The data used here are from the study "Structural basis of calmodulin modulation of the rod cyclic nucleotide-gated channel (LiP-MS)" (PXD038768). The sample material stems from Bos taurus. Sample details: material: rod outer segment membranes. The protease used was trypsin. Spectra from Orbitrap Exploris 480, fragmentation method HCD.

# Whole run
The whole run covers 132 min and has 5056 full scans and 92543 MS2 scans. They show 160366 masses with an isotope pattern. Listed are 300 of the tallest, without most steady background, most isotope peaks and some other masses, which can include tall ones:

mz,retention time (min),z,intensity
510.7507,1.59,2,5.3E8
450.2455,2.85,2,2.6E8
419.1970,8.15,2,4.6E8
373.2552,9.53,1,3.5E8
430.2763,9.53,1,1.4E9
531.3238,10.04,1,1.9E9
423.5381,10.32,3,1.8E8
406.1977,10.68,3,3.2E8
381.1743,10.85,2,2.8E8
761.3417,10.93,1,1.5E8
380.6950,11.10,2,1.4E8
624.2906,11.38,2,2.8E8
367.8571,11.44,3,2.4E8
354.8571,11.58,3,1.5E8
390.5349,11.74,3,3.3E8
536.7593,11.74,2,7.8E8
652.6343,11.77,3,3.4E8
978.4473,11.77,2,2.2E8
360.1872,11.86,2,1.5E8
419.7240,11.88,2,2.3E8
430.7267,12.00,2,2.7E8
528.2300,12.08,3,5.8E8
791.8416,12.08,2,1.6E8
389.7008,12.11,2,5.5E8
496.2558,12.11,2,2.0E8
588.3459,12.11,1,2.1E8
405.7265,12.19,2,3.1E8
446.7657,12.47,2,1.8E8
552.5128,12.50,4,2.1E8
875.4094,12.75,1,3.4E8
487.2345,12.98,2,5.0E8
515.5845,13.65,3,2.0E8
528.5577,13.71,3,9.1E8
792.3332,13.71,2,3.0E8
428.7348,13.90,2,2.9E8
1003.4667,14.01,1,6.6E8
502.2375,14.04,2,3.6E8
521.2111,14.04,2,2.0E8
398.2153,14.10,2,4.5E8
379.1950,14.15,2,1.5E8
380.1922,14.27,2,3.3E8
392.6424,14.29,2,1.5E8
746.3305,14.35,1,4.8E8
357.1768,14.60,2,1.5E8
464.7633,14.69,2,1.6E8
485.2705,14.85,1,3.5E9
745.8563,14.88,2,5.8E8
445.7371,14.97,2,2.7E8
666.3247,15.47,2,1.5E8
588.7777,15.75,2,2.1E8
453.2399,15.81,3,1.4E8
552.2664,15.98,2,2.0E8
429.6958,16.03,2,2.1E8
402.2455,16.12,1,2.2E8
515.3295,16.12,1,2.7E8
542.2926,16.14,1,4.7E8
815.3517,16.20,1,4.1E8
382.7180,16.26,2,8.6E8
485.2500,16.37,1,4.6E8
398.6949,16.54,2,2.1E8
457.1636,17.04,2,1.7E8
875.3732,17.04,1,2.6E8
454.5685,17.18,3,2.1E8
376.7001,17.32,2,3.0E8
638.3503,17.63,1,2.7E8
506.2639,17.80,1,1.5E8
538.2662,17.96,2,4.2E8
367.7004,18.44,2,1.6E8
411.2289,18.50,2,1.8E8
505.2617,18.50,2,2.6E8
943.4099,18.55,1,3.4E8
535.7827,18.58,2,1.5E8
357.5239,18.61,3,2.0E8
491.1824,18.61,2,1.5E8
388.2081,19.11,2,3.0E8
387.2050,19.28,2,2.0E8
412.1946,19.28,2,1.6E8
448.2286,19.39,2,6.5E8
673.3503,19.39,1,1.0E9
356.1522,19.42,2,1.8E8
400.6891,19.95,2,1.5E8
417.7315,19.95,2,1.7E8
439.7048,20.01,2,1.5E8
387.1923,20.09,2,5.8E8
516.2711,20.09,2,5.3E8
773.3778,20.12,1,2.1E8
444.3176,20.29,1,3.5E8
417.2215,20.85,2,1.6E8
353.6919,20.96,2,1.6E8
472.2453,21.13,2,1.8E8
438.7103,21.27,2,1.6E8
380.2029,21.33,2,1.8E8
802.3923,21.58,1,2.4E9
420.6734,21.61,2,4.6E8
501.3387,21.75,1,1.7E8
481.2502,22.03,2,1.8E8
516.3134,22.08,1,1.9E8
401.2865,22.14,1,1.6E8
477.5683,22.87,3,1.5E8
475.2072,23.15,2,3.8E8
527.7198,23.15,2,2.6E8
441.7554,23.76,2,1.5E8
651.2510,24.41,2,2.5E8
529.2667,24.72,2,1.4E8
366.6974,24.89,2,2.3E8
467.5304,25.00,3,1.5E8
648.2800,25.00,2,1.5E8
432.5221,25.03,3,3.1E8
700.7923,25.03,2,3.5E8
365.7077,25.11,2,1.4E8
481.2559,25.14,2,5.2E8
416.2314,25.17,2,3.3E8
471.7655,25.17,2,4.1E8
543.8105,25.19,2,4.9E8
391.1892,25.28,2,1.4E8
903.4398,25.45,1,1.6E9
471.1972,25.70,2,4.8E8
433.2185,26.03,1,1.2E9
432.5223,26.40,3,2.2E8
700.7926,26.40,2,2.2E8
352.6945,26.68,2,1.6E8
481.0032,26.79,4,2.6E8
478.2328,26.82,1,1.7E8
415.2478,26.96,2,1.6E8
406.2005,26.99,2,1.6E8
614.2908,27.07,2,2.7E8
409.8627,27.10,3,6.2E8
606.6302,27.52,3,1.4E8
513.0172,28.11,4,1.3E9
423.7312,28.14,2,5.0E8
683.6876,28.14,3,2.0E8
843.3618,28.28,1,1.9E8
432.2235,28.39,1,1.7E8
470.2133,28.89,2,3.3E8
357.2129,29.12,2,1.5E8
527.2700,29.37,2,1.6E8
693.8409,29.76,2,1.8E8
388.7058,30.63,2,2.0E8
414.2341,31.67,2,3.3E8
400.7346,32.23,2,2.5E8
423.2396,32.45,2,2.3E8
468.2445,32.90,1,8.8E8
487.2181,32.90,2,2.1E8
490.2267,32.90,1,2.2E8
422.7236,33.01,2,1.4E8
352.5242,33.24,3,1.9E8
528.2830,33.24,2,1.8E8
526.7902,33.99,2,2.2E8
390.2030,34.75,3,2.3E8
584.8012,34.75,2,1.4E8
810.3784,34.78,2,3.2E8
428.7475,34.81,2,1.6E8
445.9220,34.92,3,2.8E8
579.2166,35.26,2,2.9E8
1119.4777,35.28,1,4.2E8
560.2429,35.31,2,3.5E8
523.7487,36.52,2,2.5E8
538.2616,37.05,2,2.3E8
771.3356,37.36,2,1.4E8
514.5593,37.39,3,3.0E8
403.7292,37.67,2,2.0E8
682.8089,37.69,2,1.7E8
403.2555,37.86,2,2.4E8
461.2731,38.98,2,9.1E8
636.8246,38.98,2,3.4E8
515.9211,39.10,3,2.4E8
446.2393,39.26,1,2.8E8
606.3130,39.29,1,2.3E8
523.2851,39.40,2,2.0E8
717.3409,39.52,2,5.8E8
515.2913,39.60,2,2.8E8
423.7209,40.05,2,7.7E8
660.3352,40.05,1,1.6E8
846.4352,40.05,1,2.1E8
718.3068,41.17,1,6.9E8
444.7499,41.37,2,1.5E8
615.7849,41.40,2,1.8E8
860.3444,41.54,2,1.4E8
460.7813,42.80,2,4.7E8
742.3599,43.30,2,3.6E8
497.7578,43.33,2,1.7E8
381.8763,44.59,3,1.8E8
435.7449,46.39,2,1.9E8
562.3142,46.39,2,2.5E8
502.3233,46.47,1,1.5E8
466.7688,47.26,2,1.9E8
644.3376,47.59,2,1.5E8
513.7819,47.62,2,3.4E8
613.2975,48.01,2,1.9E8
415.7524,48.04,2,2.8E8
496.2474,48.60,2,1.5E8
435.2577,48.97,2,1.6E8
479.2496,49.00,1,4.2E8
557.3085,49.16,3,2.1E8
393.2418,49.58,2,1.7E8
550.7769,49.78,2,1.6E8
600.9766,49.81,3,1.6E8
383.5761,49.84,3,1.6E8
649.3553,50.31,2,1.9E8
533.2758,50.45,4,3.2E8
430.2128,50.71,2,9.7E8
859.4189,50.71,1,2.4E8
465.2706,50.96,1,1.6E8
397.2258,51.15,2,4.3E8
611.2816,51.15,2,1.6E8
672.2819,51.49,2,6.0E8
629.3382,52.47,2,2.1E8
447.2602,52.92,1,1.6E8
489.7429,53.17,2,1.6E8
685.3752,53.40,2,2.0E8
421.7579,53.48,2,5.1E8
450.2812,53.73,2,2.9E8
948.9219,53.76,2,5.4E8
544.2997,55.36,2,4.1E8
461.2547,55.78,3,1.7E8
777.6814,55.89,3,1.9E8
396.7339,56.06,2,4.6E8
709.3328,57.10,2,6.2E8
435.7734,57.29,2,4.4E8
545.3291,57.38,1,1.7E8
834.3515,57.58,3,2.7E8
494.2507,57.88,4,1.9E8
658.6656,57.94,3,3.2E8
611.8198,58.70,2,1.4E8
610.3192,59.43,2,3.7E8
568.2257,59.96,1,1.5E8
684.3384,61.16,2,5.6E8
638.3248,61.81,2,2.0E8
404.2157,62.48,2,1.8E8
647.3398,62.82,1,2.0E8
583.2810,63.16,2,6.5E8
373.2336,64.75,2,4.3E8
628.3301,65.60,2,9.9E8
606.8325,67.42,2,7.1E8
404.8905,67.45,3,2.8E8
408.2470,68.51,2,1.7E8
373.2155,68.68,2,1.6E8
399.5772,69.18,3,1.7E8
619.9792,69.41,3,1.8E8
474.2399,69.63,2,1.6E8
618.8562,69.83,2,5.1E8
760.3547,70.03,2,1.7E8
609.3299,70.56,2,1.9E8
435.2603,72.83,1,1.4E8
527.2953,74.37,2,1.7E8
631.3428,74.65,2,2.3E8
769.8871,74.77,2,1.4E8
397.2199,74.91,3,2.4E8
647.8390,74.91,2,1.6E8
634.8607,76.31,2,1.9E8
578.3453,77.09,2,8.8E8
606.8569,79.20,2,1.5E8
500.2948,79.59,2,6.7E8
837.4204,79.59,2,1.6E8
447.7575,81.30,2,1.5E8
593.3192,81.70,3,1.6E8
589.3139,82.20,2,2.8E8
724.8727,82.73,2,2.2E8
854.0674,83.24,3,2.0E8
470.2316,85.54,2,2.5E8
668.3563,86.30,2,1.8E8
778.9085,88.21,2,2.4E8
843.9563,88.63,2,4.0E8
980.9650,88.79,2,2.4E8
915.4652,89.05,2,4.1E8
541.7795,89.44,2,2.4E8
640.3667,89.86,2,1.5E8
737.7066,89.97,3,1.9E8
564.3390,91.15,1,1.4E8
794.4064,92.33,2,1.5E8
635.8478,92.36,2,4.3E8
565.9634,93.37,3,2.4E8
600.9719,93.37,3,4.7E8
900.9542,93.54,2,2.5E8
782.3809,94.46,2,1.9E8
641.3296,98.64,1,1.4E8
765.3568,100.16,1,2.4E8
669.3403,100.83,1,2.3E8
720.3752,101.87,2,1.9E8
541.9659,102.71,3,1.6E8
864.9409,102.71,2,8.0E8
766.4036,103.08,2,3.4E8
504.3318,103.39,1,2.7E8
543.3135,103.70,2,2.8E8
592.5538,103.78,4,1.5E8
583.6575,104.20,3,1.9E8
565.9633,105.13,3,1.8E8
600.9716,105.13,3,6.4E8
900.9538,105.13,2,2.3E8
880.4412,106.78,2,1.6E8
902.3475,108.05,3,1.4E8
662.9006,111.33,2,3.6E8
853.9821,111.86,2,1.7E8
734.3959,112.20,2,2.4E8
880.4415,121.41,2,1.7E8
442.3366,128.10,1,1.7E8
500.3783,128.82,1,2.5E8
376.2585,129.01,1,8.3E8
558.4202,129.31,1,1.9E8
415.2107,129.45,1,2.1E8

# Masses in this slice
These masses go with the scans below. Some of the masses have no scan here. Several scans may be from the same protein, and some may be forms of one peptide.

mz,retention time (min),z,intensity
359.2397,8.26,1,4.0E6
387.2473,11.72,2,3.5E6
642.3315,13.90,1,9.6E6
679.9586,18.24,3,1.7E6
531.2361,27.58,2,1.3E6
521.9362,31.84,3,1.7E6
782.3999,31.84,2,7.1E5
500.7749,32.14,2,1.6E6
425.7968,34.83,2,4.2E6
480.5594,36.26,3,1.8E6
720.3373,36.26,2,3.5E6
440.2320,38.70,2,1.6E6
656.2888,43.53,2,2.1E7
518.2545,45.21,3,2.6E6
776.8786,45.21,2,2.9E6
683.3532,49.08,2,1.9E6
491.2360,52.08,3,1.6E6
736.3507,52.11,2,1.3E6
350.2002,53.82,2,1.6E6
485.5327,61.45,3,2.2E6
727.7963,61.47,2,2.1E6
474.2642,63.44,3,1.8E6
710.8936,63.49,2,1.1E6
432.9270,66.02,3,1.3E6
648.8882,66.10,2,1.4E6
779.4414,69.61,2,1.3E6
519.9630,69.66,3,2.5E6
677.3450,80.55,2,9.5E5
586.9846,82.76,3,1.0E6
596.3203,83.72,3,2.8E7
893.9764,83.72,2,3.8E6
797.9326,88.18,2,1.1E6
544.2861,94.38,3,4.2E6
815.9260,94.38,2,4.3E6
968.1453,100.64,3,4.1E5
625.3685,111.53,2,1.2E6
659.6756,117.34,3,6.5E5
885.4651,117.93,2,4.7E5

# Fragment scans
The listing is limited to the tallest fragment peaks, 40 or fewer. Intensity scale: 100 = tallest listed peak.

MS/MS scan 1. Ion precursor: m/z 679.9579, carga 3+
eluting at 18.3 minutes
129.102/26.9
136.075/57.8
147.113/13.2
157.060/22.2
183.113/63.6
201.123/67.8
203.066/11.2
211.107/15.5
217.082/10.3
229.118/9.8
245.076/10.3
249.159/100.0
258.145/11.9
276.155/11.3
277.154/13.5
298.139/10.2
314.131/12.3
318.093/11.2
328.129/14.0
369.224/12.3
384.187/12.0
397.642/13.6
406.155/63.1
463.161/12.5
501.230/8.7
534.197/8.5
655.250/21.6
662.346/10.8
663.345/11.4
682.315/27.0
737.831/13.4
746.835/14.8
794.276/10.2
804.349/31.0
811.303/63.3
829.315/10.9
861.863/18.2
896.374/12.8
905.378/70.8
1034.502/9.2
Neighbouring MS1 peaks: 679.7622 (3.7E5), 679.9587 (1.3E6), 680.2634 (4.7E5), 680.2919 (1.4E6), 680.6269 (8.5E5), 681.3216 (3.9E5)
Proposed sequence: EVSDDEAEEKEDKEEEK
Confidence in the match: secure, 99%
Source protein: Heat shock protein HSP 90-alpha (HSP90AA1, Q76LV2)
Annotation: 129.10 -> y1-H2O, 147.11 -> y1, 201.12 -> a2, 211.11 -> b2-H2O, 229.12 -> b2, 258.15 -> y2-H2O, 276.16 -> y2, 298.14 -> b3-H2O, 318.09 -> int SDD, 682.32 -> y11 2+, 737.83 -> y12-H2O 2+, 746.84 -> y12 2+, 804.35 -> y13 2+, 861.86 -> y14 2+, 896.37 -> y15-H2O 2+, 905.38 -> y15 2+, 1034.50 -> y8

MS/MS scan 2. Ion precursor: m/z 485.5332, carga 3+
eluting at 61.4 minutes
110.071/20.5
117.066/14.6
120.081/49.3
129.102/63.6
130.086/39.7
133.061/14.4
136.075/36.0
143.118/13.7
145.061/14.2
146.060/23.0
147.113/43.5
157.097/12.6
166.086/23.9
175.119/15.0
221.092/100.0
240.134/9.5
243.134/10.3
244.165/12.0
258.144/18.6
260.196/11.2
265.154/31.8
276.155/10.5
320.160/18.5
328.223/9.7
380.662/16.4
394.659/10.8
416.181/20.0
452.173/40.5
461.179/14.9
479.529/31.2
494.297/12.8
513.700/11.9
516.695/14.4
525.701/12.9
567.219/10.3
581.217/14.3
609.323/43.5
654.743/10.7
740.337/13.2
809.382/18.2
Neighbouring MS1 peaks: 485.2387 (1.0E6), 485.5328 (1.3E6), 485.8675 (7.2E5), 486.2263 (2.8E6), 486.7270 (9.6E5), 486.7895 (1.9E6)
Proposed sequence: EGLELPEDEEEK and a calcium ion in place of two protons (+37.947 Da), position not fixed by the fragments
Confidence in the match: uncertain, 40%
Alternatives: anything else (uncertain, 60%)
Source protein: Heat shock protein HSP 90-alpha (HSP90AA1, Q76LV2) (or a close relative), if the peptide is right
Annotation: 129.10 -> y1-H2O, 130.09 -> y1-NH3, 147.11 -> y1, 258.14 -> y2-H2O, 276.16 -> y2, 479.53 -> precursor-H2O 3+, 513.70 -> y8 2+

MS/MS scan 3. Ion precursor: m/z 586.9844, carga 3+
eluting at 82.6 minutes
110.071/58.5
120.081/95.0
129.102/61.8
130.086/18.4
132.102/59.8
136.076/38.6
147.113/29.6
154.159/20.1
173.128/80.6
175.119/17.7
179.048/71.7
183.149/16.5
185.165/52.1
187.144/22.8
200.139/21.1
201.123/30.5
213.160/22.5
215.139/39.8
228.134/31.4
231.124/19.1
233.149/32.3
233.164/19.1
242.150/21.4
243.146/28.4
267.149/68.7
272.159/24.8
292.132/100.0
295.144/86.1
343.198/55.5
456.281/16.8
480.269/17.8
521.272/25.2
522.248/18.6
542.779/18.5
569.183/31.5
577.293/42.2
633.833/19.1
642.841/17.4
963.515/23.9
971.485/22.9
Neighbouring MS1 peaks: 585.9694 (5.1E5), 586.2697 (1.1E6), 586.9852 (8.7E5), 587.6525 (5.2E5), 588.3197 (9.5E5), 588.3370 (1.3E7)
Proposed sequence: KHLEINPDHSIIETL
Confidence in the match: probable, 85%
Alternatives: anything else (outside chance, 15%)
Source protein: Heat shock protein HSP 90-alpha (HSP90AA1, Q76LV2)
Annotation: 110.07 -> imm(H), 132.10 -> y1, 215.14 -> y2-H2O, 233.15 -> y2, 542.78 -> b9 2+, 577.29 -> b10-H2O 2+, 633.83 -> b11-H2O 2+, 642.84 -> b11 2+

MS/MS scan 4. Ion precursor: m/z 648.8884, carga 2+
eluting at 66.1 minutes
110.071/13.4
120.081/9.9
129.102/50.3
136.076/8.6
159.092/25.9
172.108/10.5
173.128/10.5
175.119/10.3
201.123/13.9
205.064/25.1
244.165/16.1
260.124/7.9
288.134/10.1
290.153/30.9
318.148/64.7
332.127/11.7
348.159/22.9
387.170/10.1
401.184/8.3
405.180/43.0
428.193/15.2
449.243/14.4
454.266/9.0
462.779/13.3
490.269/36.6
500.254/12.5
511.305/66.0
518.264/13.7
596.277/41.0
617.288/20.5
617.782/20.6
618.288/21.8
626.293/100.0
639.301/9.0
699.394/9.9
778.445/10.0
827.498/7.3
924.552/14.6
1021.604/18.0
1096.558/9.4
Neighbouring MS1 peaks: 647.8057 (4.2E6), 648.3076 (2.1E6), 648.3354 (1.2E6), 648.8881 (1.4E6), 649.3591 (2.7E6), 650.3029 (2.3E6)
Proposed sequence: FKPPSVAVVQPK
Confidence in the match: probable, 90%
Source protein: Solute carrier family 25 member 12 (SLC25A12, A0AAA9SCC8)
Annotation: 120.08 -> imm(F), 129.10 -> y1-H2O, 244.17 -> y2, 454.27 -> y4-NH3, 462.78 -> y9 2+, 511.31 -> y10 2+, 827.50 -> y8, 924.55 -> y9, 1021.60 -> y10

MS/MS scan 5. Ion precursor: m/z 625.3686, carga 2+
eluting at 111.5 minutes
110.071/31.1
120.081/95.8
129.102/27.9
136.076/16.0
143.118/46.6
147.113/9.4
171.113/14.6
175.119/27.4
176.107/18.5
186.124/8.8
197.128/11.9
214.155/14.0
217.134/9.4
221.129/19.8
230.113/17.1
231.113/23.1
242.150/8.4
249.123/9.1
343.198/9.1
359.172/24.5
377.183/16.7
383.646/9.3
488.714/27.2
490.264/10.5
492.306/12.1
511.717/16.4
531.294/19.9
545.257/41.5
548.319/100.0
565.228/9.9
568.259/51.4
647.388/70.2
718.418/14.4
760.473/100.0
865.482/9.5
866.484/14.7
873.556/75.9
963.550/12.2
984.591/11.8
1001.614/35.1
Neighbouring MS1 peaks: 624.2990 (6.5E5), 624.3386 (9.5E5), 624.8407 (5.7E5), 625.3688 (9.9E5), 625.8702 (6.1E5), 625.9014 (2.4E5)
Proposed sequence: FTQLLVPYLR
Confidence in the match: secure, 99%
Source protein: Interphotoreceptor matrix proteoglycan 1 (IMPG1, F1MY68)
Annotation: 120.08 -> imm(F), 136.08 -> imm(Y), 175.12 -> y1, 197.13 -> int VP, 214.16 -> int QL-CO, 221.13 -> a2, 230.11 -> int TQ, 231.11 -> b2-H2O, 242.15 -> int QL, 249.12 -> b2, 343.20 -> int TQL, 359.17 -> b3-H2O, 377.18 -> b3, 490.26 -> b4, 531.29 -> y4-NH3, 548.32 -> y4, 647.39 -> y5, 760.47 -> y6, 873.56 -> y7, 984.59 -> y8-NH3, 1001.61 -> y8

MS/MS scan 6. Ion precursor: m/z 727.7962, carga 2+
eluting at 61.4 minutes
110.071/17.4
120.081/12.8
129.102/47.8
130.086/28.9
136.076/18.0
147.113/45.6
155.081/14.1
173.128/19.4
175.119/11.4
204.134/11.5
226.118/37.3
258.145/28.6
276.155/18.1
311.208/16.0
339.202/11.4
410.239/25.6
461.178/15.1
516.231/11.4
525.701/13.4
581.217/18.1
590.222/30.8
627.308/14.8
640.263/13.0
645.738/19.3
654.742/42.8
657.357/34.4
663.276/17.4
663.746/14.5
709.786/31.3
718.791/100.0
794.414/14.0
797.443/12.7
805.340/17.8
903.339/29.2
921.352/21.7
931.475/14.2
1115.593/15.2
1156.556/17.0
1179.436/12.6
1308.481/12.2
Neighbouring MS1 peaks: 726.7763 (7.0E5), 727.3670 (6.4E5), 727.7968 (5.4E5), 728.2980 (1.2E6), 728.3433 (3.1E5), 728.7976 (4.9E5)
Proposed sequence: EGLELPEDEEEK with a calcium ion in place of two protons (+37.947 Da) (unlocalised)
Confidence in the match: outside chance, 30%
Alternatives: anything else (favoured, 70%)
Source protein: Heat shock protein HSP 90-alpha (HSP90AA1, Q76LV2) (or a close relative), if the peptide is right
Annotation: 129.10 -> y1-H2O, 130.09 -> y1-NH3, 147.11 -> y1, 258.15 -> y2-H2O, 276.16 -> y2, 516.23 -> y4-H2O, 663.28 -> y11 2+, 718.79 -> precursor-H2O 2+, 903.34 -> b8-H2O, 921.35 -> b8, 1179.44 -> b10, 1308.48 -> b11

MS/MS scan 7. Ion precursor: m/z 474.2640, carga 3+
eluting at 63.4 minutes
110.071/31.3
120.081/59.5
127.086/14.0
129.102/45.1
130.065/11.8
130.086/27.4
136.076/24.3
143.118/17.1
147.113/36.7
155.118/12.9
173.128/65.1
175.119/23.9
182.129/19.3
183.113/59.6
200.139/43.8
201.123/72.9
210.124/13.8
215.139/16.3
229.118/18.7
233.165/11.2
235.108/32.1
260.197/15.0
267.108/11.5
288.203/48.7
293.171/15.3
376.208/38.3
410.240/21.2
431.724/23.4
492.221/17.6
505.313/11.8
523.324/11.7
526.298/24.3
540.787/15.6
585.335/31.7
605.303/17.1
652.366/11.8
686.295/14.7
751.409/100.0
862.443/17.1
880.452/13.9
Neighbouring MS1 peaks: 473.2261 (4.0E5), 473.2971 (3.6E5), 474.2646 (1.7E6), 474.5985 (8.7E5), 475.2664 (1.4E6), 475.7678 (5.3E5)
Proposed sequence: QVLSLEPQHELK
Confidence in the match: secure, 99%
Source protein: Vesicle-associated membrane protein-associated protein B (VAPB, A2VDZ9)
Annotation: 110.07 -> imm(H), 129.10 -> y1-H2O, 130.09 -> y1-NH3, 147.11 -> y1, 200.14 -> a2, 210.12 -> b2-H2O, 260.20 -> y2, 376.21 -> y6 2+, 410.24 -> b4-H2O, 431.72 -> y7-H2O 2+, 492.22 -> int EPQH, 523.32 -> b5-H2O, 526.30 -> y4, 540.79 -> y9 2+, 605.30 -> int PQHEL, 652.37 -> b6-H2O, 751.41 -> y6, 862.44 -> y7-H2O, 880.45 -> y7

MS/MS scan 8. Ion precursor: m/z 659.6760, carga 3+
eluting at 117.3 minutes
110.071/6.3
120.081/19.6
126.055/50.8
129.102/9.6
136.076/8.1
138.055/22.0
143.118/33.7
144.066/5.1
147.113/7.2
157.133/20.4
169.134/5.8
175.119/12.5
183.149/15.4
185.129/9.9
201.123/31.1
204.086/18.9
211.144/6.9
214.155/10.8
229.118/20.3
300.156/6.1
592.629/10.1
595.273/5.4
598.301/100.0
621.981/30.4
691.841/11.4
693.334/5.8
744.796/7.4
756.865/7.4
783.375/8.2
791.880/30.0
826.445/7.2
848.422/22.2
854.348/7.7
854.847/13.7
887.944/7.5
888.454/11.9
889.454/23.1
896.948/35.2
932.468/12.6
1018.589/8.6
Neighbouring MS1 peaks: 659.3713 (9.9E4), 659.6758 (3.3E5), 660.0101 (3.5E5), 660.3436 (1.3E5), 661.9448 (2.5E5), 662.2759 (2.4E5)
Proposed sequence: IAPLAEGALPYNLAELQR with a calcium ion in place of two protons (+37.947 Da) (unlocalised)
Confidence in the match: uncertain, 40%
Alternatives: anything else (uncertain, 60%)
Source protein: Solute carrier family 25 member 12 (SLC25A12, A0AAA9SCC8), if the peptide is right
Annotation: 136.08 -> imm(Y), 157.13 -> a2, 175.12 -> y1, 185.13 -> b2, 598.30 -> y16 3+, 621.98 -> y17 3+, 783.38 -> y14-NH3 2+, 791.88 -> y14 2+, 826.45 -> y7-NH3, 848.42 -> y15 2+, 887.94 -> y16-H2O 2+, 896.95 -> y16 2+, 932.47 -> y17 2+

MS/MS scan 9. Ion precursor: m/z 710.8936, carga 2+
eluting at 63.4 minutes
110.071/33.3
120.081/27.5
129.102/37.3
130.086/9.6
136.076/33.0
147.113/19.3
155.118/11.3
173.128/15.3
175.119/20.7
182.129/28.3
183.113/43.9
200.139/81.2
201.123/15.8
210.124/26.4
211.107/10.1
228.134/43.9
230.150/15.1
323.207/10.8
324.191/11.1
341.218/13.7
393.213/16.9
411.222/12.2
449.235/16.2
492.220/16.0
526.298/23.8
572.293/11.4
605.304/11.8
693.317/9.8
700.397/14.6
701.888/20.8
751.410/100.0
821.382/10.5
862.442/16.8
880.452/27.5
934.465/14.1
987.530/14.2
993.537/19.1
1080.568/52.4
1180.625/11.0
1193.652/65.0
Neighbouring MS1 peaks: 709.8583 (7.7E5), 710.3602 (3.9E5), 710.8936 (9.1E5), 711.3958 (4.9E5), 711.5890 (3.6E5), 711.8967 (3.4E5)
Same neutral mass as scan 7, at another charge and at about the same time. The peaks in common include that scan's y1, y4, y6 and y7.
Proposed sequence: QVLSLEPQHELK
Confidence in the match: secure, 99%
Source protein: Vesicle-associated membrane protein-associated protein B (VAPB, A2VDZ9)
Annotation: 110.07 -> imm(H), 129.10 -> y1-H2O, 130.09 -> y1-NH3, 147.11 -> y1, 173.13 -> int LS-CO, 183.11 -> int LS-H2O, 200.14 -> a2, 201.12 -> int LS, 210.12 -> b2-H2O, 211.11 -> b2-NH3, 228.13 -> b2, 323.21 -> b3-H2O, 324.19 -> b3-NH3, 341.22 -> b3, 411.22 -> b4-NH3, 492.22 -> int EPQH, 526.30 -> y4, 572.29 -> b10-H2O 2+, 605.30 -> int PQHEL, 701.89 -> precursor-H2O 2+, 751.41 -> y6, 862.44 -> y7-H2O, 880.45 -> y7, 993.54 -> y8, 1080.57 -> y9, 1193.65 -> y10

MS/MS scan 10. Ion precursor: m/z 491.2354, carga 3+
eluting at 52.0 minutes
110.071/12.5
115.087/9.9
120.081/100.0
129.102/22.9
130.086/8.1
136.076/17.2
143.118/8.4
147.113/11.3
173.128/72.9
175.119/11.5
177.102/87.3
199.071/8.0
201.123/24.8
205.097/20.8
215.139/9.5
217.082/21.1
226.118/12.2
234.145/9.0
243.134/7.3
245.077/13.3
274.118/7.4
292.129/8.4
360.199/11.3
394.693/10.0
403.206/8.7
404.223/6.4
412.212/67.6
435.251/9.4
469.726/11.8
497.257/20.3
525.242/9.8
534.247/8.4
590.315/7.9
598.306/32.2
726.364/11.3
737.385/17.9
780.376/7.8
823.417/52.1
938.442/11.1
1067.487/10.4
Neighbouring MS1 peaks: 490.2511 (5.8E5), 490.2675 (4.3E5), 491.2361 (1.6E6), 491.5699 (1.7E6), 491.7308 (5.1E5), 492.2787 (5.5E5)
Proposed sequence: GFSLEDPQTHANR
Confidence in the match: secure, 99%
Source protein: Heat shock protein HSP 90-alpha (HSP90AA1, Q76LV2)
Annotation: 110.07 -> imm(H), 120.08 -> imm(F), 173.13 -> int SL-CO, 175.12 -> y1, 177.10 -> a2, 201.12 -> int SL, 205.10 -> b2, 215.14 -> int LE-CO, 217.08 -> int ED-CO, 226.12 -> int PQ, 243.13 -> int LE, 245.08 -> int ED, 274.12 -> b3-H2O, 292.13 -> b3, 360.20 -> y3, 403.21 -> y7-H2O 2+, 412.21 -> y7 2+, 469.73 -> y8 2+, 497.26 -> y4, 525.24 -> y9-H2O 2+, 598.31 -> y5, 726.36 -> y6, 823.42 -> y7, 938.44 -> y8, 1067.49 -> y9

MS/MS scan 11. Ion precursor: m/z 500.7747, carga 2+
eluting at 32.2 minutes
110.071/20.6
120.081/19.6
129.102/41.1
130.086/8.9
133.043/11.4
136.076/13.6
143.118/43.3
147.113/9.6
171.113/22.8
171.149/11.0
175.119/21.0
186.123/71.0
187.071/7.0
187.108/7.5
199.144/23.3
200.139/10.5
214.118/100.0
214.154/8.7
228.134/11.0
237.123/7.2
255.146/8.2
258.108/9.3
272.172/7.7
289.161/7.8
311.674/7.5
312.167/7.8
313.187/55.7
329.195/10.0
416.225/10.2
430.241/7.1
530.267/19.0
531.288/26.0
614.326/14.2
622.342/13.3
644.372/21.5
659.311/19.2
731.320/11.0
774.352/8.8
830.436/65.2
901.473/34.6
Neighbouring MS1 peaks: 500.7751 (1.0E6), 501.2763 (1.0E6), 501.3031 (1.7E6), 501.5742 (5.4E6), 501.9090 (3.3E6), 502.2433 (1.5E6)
Proposed sequence: VAGEITTGPR
Confidence in the match: secure, 99%
Source protein: Solute carrier family 25 member 12 (SLC25A12, A0AAA9SCC8)
Annotation: 143.12 -> a2, 171.11 -> b2, 175.12 -> y1, 200.14 -> a3, 228.13 -> b3, 255.15 -> y2-NH3, 258.11 -> int AGE, 272.17 -> y2, 312.17 -> y3-NH3, 329.20 -> y3, 430.24 -> y4, 531.29 -> y5, 644.37 -> y6, 830.44 -> y8, 901.47 -> y9

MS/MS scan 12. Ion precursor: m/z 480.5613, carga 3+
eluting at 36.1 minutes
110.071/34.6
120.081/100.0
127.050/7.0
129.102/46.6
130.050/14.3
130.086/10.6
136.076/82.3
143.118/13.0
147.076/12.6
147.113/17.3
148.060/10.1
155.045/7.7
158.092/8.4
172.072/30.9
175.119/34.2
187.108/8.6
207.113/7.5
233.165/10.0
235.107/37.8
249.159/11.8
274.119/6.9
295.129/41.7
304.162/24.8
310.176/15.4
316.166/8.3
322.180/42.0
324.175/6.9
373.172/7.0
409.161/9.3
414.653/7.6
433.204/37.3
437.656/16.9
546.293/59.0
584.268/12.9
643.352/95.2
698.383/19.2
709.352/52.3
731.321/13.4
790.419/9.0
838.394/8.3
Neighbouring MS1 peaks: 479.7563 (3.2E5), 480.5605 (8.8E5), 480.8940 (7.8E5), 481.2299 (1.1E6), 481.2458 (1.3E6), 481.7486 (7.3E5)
Proposed sequence: KEDQTEYLEER
Confidence in the match: secure, 99%
Source protein: Heat shock protein HSP 90-alpha (HSP90AA1, Q76LV2) (or a close relative)
Annotation: 136.08 -> imm(Y), 158.09 -> y1-NH3, 175.12 -> y1, 304.16 -> y2, 373.17 -> b3, 433.20 -> y3, 546.29 -> y4, 584.27 -> b5-H2O, 709.35 -> y5, 731.32 -> b6, 838.39 -> y6

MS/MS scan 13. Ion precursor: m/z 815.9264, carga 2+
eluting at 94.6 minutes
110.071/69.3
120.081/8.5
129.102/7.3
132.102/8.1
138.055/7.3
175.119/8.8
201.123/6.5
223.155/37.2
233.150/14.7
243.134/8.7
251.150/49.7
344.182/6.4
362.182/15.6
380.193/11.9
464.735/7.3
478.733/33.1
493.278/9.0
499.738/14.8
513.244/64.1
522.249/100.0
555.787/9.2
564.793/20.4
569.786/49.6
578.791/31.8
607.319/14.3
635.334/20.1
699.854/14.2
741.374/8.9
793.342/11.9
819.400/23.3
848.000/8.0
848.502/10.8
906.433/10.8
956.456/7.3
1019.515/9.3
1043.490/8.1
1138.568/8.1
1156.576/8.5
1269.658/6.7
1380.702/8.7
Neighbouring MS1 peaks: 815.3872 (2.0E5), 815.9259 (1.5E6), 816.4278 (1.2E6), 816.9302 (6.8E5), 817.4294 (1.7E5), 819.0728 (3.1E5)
Compared with scan 3, the neutral mass is about 128.09 Da lighter. Shared peaks include that scan's y1 and y2. Shifted by that mass, divided by the ion's charge: that scan's b9 2+ to 478.73 (b8 2+ here), b11 2+ to 578.79 (b10 2+ here).
Proposed sequence: HLEINPDHSIIETL
Confidence in the match: secure, 99%
Source protein: Heat shock protein HSP 90-alpha (HSP90AA1, Q76LV2)
Annotation: 110.07 -> imm(H), 132.10 -> y1, 201.12 -> int SI, 223.16 -> a2, 233.15 -> y2, 243.13 -> int LE, 251.15 -> b2, 344.18 -> y3-H2O, 362.18 -> b3-H2O, 380.19 -> b3, 478.73 -> b8 2+, 493.28 -> b4, 513.24 -> b9-H2O 2+, 522.25 -> b9 2+, 569.79 -> y10 2+, 578.79 -> b10 2+, 607.32 -> b5, 635.33 -> b11 2+, 699.85 -> b12 2+, 741.37 -> b13-H2O 2+, 819.40 -> b7, 956.46 -> b8, 1043.49 -> b9, 1138.57 -> y10, 1156.58 -> b10, 1269.66 -> b11, 1380.70 -> y12

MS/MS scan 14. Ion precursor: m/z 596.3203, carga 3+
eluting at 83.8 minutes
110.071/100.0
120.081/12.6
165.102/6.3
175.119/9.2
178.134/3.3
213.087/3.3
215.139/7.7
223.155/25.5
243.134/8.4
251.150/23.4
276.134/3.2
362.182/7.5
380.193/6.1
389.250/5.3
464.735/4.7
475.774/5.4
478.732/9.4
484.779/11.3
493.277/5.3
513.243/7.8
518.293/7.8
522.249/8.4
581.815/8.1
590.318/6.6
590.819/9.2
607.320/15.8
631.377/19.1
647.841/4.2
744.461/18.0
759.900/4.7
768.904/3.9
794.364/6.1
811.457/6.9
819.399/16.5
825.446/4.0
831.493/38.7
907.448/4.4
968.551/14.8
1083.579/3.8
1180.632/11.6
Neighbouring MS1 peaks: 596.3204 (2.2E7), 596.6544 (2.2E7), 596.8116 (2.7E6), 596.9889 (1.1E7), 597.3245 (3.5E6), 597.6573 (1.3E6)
Against scan 13, this peptide measures about 156.10 Da heavier. Shared peaks include that scan's b2, b3, b4, b5, b7, b8 2+ and b9 2+. Shifted by that mass, divided by the ion's charge: scan 13's y2 to 389.25 (y3 here), y10 2+ to 647.84 (y11 2+ here).
Proposed sequence: HLEINPDHSIIETLR
Confidence in the match: secure, 99%
Source protein: Heat shock protein HSP 90-alpha (HSP90AA1, Q76LV2)
Annotation: 110.07 -> imm(H), 175.12 -> y1, 213.09 -> int PD, 215.14 -> int TL, 223.16 -> a2, 243.13 -> int LE, 251.15 -> b2, 362.18 -> b3-H2O, 380.19 -> b3, 389.25 -> y3, 475.77 -> y8-H2O 2+, 478.73 -> b8 2+, 484.78 -> y8 2+, 493.28 -> b4, 513.24 -> b9-H2O 2+, 518.29 -> y4, 522.25 -> b9 2+, 581.82 -> y10-H2O 2+, 590.32 -> precursor-H2O 3+, 590.82 -> y10 2+, 607.32 -> b5, 631.38 -> y5, 647.84 -> y11 2+, 744.46 -> y6, 759.90 -> y13-H2O 2+, 768.90 -> y13 2+, 819.40 -> b7, 825.45 -> y14 2+, 831.49 -> y7, 968.55 -> y8, 1083.58 -> y9, 1180.63 -> y10

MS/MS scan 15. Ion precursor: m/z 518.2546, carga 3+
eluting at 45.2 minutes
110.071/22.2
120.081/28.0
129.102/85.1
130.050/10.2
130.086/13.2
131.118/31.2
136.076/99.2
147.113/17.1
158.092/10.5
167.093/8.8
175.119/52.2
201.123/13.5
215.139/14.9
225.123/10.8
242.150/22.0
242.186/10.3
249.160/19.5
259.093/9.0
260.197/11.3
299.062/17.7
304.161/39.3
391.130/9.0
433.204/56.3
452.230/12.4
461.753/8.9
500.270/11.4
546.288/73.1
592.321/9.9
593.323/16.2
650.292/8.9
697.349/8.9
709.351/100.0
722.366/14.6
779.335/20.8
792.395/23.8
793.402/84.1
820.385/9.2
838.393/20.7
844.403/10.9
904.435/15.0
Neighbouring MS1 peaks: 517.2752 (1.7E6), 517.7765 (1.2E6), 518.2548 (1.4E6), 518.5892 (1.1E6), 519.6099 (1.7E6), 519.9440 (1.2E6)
Compared with scan 12, the neutral mass is about 113.08 Da heavier. The peaks in common include scan 12's y1, y2, y3, y4, y5 and y6. Moved by the same mass: that scan's b6 to 844.40 (b7 here).
Proposed sequence: LKEDQTEYLEER
Confidence in the match: secure, 98%
Source protein: Heat shock protein HSP 90-alpha (HSP90AA1, Q76LV2) (or a close relative)
Annotation: 136.08 -> imm(Y), 158.09 -> y1-NH3, 175.12 -> y1, 242.19 -> b2, 259.09 -> int EE, 304.16 -> y2, 433.20 -> y3, 546.29 -> y4, 697.35 -> b6-H2O, 709.35 -> y5, 820.39 -> y6-H2O, 838.39 -> y6, 844.40 -> b7

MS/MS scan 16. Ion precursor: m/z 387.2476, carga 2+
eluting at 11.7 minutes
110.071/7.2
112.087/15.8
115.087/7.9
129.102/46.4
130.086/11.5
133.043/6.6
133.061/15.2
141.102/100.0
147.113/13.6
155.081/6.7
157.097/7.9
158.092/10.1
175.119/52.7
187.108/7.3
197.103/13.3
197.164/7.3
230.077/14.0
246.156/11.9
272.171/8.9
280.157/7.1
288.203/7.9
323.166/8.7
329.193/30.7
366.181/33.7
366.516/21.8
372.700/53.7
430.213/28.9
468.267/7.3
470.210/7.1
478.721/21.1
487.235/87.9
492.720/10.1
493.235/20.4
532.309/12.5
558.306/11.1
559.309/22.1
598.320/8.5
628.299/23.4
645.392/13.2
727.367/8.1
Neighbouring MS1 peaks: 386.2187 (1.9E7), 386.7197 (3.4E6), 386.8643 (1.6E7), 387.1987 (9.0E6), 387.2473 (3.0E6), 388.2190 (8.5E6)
Proposed sequence: KIINSAK
Confidence in the match: probable, 90%
Source protein: ATP synthase F(0) complex subunit g, mitochondrial (ATP5MG, Q28852)
Annotation: 129.10 -> y1-H2O, 130.09 -> y1-NH3, 147.11 -> y1, 532.31 -> y5, 645.39 -> y6

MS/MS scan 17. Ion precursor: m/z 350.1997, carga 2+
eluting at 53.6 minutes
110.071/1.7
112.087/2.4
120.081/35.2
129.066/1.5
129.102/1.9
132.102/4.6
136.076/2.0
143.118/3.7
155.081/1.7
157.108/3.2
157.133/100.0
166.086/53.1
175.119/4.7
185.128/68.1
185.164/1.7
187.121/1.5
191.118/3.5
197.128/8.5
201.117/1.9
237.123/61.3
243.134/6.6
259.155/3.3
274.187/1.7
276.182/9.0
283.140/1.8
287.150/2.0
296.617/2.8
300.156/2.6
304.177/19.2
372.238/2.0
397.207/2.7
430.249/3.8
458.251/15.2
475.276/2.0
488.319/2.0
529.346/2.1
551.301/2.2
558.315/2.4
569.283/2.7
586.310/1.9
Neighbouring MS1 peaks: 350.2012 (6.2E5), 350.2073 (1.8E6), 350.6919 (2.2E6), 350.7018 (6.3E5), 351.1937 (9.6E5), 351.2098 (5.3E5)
Proposed sequence: not identified

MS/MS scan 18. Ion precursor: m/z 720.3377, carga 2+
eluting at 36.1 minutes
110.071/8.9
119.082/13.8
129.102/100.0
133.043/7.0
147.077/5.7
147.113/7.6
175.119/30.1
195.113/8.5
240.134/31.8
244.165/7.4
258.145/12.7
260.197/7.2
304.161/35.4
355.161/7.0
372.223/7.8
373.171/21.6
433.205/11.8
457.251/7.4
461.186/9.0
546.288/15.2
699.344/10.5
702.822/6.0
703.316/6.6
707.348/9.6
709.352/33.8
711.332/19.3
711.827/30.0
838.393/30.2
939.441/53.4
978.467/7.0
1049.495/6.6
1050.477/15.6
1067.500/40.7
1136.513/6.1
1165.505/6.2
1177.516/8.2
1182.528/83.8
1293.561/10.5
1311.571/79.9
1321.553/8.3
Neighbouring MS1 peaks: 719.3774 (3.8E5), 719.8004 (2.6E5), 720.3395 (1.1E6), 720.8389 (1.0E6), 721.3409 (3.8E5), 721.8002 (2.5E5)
Same neutral mass as scan 12, in a different charge state and at about the same time. Recurring here: scan 12's b3, y1, y2, y3, y4, y5 and y6.
Proposed sequence: KEDQTEYLEER
Confidence in the match: secure, 99%
Source protein: Heat shock protein HSP 90-alpha (HSP90AA1, Q76LV2) (or a close relative)
Annotation: 175.12 -> y1, 240.13 -> b2-H2O, 258.15 -> b2, 304.16 -> y2, 355.16 -> b3-H2O, 373.17 -> b3, 433.21 -> y3, 546.29 -> y4, 709.35 -> y5, 711.33 -> precursor-H2O 2+, 711.83 -> precursor-NH3 2+, 838.39 -> y6, 939.44 -> y7, 1049.50 -> y8-H2O, 1050.48 -> y8-NH3, 1067.50 -> y8, 1136.51 -> b9, 1165.51 -> y9-NH3, 1182.53 -> y9, 1293.56 -> y10-H2O, 1311.57 -> y10

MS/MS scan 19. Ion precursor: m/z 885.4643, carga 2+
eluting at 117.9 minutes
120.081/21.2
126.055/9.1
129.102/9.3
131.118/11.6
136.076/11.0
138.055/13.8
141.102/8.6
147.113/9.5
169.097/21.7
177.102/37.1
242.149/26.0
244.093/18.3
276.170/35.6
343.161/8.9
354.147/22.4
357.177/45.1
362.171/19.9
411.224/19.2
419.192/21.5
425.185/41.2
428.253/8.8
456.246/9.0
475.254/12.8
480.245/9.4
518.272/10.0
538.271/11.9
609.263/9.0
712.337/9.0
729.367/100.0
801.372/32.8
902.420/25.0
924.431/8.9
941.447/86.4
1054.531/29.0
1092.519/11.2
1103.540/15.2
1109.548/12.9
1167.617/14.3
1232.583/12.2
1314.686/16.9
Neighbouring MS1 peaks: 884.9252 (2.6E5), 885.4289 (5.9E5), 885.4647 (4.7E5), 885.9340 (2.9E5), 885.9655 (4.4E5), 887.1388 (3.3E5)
Proposed sequence: LQDVFLLPDPNGQWK
Confidence in the match: secure, 99%
Source protein: Semaphorin-7A (SEMA7A, A0AAA9SEK8)
Annotation: 120.08 -> imm(F), 129.10 -> y1-H2O, 147.11 -> y1, 242.15 -> b2, 244.09 -> int QD, 343.16 -> int QDV, 357.18 -> b3, 362.17 -> int DVF, 428.25 -> a4, 456.25 -> b4, 475.25 -> int DVFL, 518.27 -> y4, 609.26 -> int PDPNGQ, 712.34 -> y6-NH3, 729.37 -> y6, 941.45 -> y8, 1054.53 -> y9, 1167.62 -> y10, 1314.69 -> y11

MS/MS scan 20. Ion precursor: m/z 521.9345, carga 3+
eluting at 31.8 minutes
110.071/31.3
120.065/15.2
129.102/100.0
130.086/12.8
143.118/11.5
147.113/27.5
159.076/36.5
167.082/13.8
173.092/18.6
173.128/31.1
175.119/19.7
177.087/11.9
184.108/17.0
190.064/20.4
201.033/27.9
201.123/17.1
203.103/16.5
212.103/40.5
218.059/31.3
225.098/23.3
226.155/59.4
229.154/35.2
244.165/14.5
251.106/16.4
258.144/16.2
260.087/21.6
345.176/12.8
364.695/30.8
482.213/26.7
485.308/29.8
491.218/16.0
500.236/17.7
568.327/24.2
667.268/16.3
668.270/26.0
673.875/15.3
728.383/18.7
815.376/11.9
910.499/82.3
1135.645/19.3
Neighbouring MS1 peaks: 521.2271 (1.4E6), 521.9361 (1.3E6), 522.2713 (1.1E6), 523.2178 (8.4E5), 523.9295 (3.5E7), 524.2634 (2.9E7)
Proposed sequence: GC(+57.02)PNPKPEQAPLQK
Confidence in the match: probable, 90%
Source protein: Semaphorin-7A (SEMA7A, A0AAA9SEK8)
Annotation: 129.10 -> y1-H2O, 130.09 -> y1-NH3, 147.11 -> y1, 190.06 -> a2, 218.06 -> b2, 258.14 -> y2-NH3, 485.31 -> y4, 568.33 -> y10 2+, 673.88 -> y12 2+, 910.50 -> y8, 1135.65 -> y10

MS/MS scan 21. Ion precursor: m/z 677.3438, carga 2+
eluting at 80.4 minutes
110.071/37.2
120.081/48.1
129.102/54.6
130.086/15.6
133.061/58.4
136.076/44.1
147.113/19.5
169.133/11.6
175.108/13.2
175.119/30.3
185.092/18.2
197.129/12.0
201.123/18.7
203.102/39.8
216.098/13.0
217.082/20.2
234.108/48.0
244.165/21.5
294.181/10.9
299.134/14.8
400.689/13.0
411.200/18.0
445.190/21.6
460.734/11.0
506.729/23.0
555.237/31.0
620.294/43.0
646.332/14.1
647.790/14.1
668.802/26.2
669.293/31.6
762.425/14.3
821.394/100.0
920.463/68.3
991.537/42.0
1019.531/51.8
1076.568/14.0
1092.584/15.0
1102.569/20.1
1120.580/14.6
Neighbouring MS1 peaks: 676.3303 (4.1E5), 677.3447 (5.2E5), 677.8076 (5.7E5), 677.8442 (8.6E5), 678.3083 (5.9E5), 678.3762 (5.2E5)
Proposed sequence: FRGPFTDVVTTN
Confidence in the match: probable, 90%
Source protein: Vesicle-associated membrane protein-associated protein B (VAPB, A2VDZ9)
Annotation: 120.08 -> imm(F), 133.06 -> y1, 175.11 -> int TT-CO, 185.09 -> int TT-H2O, 201.12 -> int VT, 203.10 -> int TT, 216.10 -> y2-H2O, 217.08 -> y2-NH3, 234.11 -> y2, 411.20 -> b7 2+, 460.73 -> b8 2+, 821.39 -> b7, 920.46 -> b8, 991.54 -> a9, 1019.53 -> b9, 1092.58 -> a10, 1102.57 -> b10-H2O, 1120.58 -> b10

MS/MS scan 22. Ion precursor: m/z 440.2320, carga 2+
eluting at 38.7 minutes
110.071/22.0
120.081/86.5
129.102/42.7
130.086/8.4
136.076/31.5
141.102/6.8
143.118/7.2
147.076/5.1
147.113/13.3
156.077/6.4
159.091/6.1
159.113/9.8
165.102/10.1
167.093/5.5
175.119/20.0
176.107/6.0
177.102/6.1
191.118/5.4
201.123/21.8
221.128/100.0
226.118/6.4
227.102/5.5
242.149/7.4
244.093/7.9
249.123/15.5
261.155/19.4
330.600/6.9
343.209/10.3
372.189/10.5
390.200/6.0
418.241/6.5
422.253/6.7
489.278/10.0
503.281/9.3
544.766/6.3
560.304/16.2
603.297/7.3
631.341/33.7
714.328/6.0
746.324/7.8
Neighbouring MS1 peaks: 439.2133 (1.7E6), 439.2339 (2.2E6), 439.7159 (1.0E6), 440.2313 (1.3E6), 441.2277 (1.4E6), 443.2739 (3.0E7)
Proposed sequence: TFAGIENK
Confidence in the match: secure, 99%
Source protein: Solute carrier family 25 member 12 (SLC25A12, A0AAA9SCC8)
Annotation: 120.08 -> imm(F), 129.10 -> y1-H2O, 130.09 -> y1-NH3, 147.11 -> y1, 221.13 -> a2, 242.15 -> int AGI, 244.09 -> int EN, 249.12 -> b2, 261.16 -> y2, 372.19 -> y3-H2O, 390.20 -> y3, 503.28 -> y4, 560.30 -> y5, 631.34 -> y6

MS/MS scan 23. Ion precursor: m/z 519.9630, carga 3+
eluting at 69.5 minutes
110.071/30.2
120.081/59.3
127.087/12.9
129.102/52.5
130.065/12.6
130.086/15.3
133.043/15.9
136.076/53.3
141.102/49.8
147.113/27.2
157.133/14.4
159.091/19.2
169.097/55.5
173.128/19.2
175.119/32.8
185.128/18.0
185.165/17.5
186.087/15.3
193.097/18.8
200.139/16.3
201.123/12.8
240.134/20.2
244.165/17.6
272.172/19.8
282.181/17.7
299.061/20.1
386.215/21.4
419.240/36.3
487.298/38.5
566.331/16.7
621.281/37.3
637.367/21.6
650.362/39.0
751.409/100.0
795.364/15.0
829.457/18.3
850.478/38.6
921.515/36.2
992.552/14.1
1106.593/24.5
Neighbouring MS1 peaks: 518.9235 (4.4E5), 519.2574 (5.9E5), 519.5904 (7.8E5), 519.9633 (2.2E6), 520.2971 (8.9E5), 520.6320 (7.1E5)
Proposed sequence: APALVNAAVTYSKPR
Confidence in the match: secure, 99%
Source protein: ATP synthase F(0) complex subunit g, mitochondrial (ATP5MG, Q28852)
Annotation: 136.08 -> imm(Y), 141.10 -> a2, 157.13 -> int AL-CO, 169.10 -> b2, 173.13 -> int VT-CO, 175.12 -> y1, 185.13 -> int AL, 186.09 -> int NA, 201.12 -> int VT, 240.13 -> b3, 272.17 -> y2, 282.18 -> int PAL, 487.30 -> y4, 566.33 -> b6, 637.37 -> b7, 650.36 -> y5, 751.41 -> y6, 850.48 -> y7, 921.52 -> y8, 992.55 -> y9, 1106.59 -> y10

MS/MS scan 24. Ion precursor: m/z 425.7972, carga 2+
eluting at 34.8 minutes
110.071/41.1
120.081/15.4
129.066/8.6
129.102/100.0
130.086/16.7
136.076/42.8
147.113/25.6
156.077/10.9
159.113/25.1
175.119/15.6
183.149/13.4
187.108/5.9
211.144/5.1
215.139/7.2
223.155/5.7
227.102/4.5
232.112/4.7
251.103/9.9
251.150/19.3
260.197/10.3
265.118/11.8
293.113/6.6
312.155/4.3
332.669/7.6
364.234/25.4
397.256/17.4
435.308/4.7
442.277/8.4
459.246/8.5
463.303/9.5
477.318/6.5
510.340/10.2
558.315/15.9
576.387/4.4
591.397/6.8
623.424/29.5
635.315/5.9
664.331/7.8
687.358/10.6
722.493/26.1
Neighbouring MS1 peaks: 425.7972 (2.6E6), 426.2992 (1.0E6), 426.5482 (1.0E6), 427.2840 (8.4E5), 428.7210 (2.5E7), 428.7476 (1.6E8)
Proposed sequence: KVILHLK
Confidence in the match: secure, 99%
Source protein: Heat shock protein HSP 90-alpha (HSP90AA1, Q76LV2) (or a close relative)
Annotation: 110.07 -> imm(H), 129.10 -> y1-H2O, 130.09 -> y1-NH3, 147.11 -> y1, 211.14 -> b2-NH3, 260.20 -> y2, 364.23 -> int ILH, 397.26 -> y3, 463.30 -> int VILH, 477.32 -> int ILHL, 510.34 -> y4, 591.40 -> b5, 623.42 -> y5, 722.49 -> y6

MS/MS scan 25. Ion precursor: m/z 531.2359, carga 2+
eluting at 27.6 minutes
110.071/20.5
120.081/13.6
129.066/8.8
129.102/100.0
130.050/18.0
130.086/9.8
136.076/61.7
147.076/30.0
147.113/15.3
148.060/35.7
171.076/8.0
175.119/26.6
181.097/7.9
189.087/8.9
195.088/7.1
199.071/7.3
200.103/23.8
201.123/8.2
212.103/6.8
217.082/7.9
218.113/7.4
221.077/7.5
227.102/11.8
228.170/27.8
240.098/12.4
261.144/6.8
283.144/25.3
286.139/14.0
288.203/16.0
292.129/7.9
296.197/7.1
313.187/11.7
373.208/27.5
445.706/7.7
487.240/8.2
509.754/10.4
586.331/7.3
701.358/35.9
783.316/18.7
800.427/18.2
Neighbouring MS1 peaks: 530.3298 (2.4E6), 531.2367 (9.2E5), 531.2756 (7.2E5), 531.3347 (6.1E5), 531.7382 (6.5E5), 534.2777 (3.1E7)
Proposed sequence: ESDDKPEIE
Confidence in the match: secure, 99%
Source protein: Heat shock protein HSP 90-alpha (HSP90AA1, Q76LV2)
Annotation: 130.05 -> y1-H2O, 148.06 -> y1, 189.09 -> a2, 199.07 -> b2-H2O, 217.08 -> b2, 261.14 -> y2, 487.24 -> y4, 783.32 -> b7-H2O

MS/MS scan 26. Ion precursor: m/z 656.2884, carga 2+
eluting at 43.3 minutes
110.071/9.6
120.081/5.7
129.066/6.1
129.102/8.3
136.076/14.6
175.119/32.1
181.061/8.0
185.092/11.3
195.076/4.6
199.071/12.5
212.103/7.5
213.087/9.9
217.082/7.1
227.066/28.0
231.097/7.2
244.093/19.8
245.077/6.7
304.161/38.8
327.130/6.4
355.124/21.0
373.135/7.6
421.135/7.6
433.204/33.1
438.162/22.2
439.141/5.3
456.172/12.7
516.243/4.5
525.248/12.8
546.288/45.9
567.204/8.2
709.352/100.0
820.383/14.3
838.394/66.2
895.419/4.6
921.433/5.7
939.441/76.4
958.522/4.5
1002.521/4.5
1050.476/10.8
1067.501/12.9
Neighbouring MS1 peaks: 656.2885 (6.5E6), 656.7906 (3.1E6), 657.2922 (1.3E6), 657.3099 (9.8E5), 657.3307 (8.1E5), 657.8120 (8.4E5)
Relative to scan 18, this peptide measures about 128.10 Da lighter. The peaks in common include that scan's y1, y2, y3, y4, y5, y6, y7 and y8. Moved by the same mass: that scan's b3 to 245.08 (b2 here).
Proposed sequence: EDQTEYLEER
Confidence in the match: secure, 99%
Source protein: Heat shock protein HSP 90-alpha (HSP90AA1, Q76LV2) (or a close relative)
Annotation: 136.08 -> imm(Y), 175.12 -> y1, 213.09 -> int TE-H2O, 217.08 -> a2, 227.07 -> b2-H2O, 231.10 -> int TE, 244.09 -> int DQ, 245.08 -> b2, 304.16 -> y2, 355.12 -> b3-H2O, 373.14 -> b3, 433.20 -> y3, 456.17 -> b4-H2O, 525.25 -> y8-H2O 2+, 546.29 -> y4, 709.35 -> y5, 820.38 -> y6-H2O, 838.39 -> y6, 921.43 -> y7-H2O, 939.44 -> y7, 1050.48 -> y8-NH3, 1067.50 -> y8

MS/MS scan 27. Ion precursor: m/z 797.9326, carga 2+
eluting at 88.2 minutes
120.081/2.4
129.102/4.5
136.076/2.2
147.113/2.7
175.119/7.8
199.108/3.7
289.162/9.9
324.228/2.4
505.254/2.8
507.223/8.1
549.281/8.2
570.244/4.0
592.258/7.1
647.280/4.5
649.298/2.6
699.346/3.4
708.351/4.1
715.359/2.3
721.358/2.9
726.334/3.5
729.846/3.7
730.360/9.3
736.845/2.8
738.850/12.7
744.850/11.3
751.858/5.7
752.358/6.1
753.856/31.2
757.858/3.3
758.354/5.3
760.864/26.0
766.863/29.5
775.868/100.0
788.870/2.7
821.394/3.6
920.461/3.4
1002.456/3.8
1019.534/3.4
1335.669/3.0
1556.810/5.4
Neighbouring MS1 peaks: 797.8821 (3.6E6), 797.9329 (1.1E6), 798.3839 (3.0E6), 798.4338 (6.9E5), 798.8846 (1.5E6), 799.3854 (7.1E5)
Compared with scan 21, the neutral mass is about 241.18 Da heavier. Recurring here: scan 21's b7, b8 and b9.
Proposed sequence: FRGPFTDVVTTNLK
Confidence in the match: probable, 90%
Source protein: Vesicle-associated membrane protein-associated protein B (VAPB, A2VDZ9)
Annotation: 120.08 -> imm(F), 129.10 -> y1-H2O, 147.11 -> y1, 821.39 -> b7, 920.46 -> b8, 1019.53 -> b9, 1335.67 -> b12

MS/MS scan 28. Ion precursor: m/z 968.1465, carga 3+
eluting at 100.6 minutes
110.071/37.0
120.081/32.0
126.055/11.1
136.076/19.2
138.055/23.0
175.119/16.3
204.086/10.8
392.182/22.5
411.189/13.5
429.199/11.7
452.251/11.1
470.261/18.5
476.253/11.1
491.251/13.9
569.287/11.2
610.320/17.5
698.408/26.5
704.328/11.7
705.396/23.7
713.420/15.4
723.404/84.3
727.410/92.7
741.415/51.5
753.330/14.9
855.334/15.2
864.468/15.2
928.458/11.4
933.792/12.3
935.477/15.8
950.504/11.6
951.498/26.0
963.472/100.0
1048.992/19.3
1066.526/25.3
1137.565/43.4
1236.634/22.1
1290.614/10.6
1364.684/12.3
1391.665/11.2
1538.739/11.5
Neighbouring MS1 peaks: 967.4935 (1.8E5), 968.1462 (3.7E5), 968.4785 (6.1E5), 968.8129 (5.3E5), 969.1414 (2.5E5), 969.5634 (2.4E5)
Proposed sequence: C(+57.02)LPDRQ(-17.03)PIPTETFQVADSHPEVVQR
Confidence in the match: favoured, 70%
Alternatives: anything else (outside chance, 30%)
Source protein: Semaphorin-7A (SEMA7A, A0AAA9SEK8), if the peptide is right
Annotation: 110.07 -> imm(H), 120.08 -> imm(F), 175.12 -> y1, 429.20 -> int PTET, 476.25 -> y8 2+, 569.29 -> y10 2+, 704.33 -> int PTETFQ, 727.41 -> y6, 753.33 -> b6, 864.47 -> y7, 935.48 -> a8, 951.50 -> y8, 963.47 -> b8, 1066.53 -> y9, 1137.57 -> y10, 1236.63 -> y11, 1290.61 -> b11, 1364.68 -> y12, 1391.67 -> b12, 1538.74 -> b13

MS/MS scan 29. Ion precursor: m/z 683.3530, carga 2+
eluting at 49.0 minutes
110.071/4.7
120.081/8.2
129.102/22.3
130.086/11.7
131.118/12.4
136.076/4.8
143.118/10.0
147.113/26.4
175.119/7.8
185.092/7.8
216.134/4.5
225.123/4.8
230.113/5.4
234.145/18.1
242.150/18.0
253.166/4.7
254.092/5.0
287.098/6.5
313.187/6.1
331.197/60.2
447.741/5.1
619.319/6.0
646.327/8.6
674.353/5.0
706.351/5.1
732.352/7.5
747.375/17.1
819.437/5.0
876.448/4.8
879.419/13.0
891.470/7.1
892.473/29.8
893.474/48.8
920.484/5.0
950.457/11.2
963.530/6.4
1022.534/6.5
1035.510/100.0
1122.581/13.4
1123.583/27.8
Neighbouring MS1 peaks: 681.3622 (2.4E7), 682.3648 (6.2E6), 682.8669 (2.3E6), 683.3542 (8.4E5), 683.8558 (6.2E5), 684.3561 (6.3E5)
Proposed sequence: IRYE(+57.02)SLTDPSK
Confidence in the match: outside chance, 35%
Alternatives: (+57.02)-IRYESLTDPSK (outside chance, 30%); anything else (outside chance, 35%)
Positional isomers that this scan does not fully resolve.
Source protein: Heat shock protein HSP 90-alpha (HSP90AA1, Q76LV2) (or a close relative), if the peptide is right
Annotation for the leading candidate: 129.10 -> y1-H2O, 130.09 -> y1-NH3, 136.08 -> imm(Y), 147.11 -> y1, 185.09 -> int PS, 216.13 -> y2-H2O, 234.15 -> y2, 253.17 -> b2-NH3, 313.19 -> y3-H2O, 331.20 -> y3, 619.32 -> b4, 674.35 -> precursor-H2O 2+, 706.35 -> b5, 819.44 -> b6, 920.48 -> b7, 1035.51 -> b8

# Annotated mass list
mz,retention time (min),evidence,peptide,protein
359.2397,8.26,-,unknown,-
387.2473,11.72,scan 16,KIINSAK,ATP5MG
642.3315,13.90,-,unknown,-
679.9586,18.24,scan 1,EVSDDEAEEKEDKEEEK,HSP90AA1
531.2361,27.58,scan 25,ESDDKPEIE,HSP90AA1
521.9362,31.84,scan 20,GC(+57.02)PNPKPEQAPLQK,SEMA7A
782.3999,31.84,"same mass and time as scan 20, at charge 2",GC(+57.02)PNPKPEQAPLQK,SEMA7A
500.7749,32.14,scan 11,VAGEITTGPR,SLC25A12
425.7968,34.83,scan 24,KVILHLK,HSP90AA1 (or a close relative)
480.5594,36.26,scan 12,KEDQTEYLEER,HSP90AA1 (or a close relative)
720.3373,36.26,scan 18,KEDQTEYLEER,HSP90AA1 (or a close relative)
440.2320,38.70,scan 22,TFAGIENK,SLC25A12
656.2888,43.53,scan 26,EDQTEYLEER,HSP90AA1 (or a close relative)
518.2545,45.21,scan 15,LKEDQTEYLEER,HSP90AA1 (or a close relative)
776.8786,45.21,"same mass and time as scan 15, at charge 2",LKEDQTEYLEER,HSP90AA1 (or a close relative)
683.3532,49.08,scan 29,IRYE(+57.02)SLTDPSK (only a guess),"HSP90AA1 (or a close relative), if the peptide is right"
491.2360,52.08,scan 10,GFSLEDPQTHANR,HSP90AA1
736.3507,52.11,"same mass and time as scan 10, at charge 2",GFSLEDPQTHANR,HSP90AA1
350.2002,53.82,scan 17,unknown,-
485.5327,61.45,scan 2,EGLELPEDEEEK with a calcium ion in place of two protons (+37.947 Da); the site is not settled (only a guess),"HSP90AA1 (or a close relative), if the peptide is right"
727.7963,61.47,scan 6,"EGLELPEDEEEK and a calcium ion in place of two protons (+37.947 Da), position not fixed by the fragments (only a guess)","HSP90AA1 (or a close relative), if the peptide is right"
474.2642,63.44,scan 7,QVLSLEPQHELK,VAPB
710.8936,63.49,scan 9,QVLSLEPQHELK,VAPB
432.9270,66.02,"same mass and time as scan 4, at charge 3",FKPPSVAVVQPK,SLC25A12
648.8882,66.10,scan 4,FKPPSVAVVQPK,SLC25A12
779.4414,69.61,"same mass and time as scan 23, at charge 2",APALVNAAVTYSKPR,ATP5MG
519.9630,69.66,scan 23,APALVNAAVTYSKPR,ATP5MG
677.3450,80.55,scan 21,FRGPFTDVVTTN,VAPB
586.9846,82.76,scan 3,KHLEINPDHSIIETL,HSP90AA1
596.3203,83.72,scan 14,HLEINPDHSIIETLR,HSP90AA1
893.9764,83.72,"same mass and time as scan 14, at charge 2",HLEINPDHSIIETLR,HSP90AA1
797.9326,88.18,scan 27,FRGPFTDVVTTNLK,VAPB
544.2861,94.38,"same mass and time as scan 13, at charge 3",HLEINPDHSIIETL,HSP90AA1
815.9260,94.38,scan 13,HLEINPDHSIIETL,HSP90AA1
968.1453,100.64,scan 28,C(+57.02)LPDRQ(-17.03)PIPTETFQVADSHPEVVQR (uncertain),"SEMA7A, if the peptide is right"
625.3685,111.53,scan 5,FTQLLVPYLR,IMPG1
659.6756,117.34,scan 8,IAPLAEGALPYNLAELQR with a calcium ion in place of two protons (+37.947 Da) (unlocalised) (only a guess),"SLC25A12, if the peptide is right"
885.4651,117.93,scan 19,LQDVFLLPDPNGQWK,SEMA7A

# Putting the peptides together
- Scans 1, 3, 10, 12, 13, 14, 15, 18, 24, 25 and 26: 10 peptides of Heat shock protein HSP 90-alpha (HSP90AA1, Q76LV2). These scans cover residues 185-201, 229-245, 251-259, 633-648 and 676-688 of its 733 residues. 4 of the peptides could also come from a close relative. Scans 2, 6 and 29 may belong here too.
- Scans 4, 11 and 22: 3 peptides of Solute carrier family 25 member 12 (SLC25A12, A0AAA9SCC8). These scans cover residues 472-481, 661-668 and 676-687 of its 693 residues. Scan 8 may belong here too.
- Scans 7, 9, 21 and 27: 3 peptides of Vesicle-associated membrane protein-associated protein B (VAPB, A2VDZ9). These scans cover residues 6-31 of its 243 residues.
- Scans 16 and 23: 2 peptides of ATP synthase F(0) complex subunit g, mitochondrial (ATP5MG, Q28852). These scans cover residues 12-26 and 55-61 of its 103 residues.
- Scans 19 and 20: 2 peptides of Semaphorin-7A (SEMA7A, A0AAA9SEK8). These scans cover residues 301-315 and 538-551 of its 664 residues. Scan 28 may belong here too.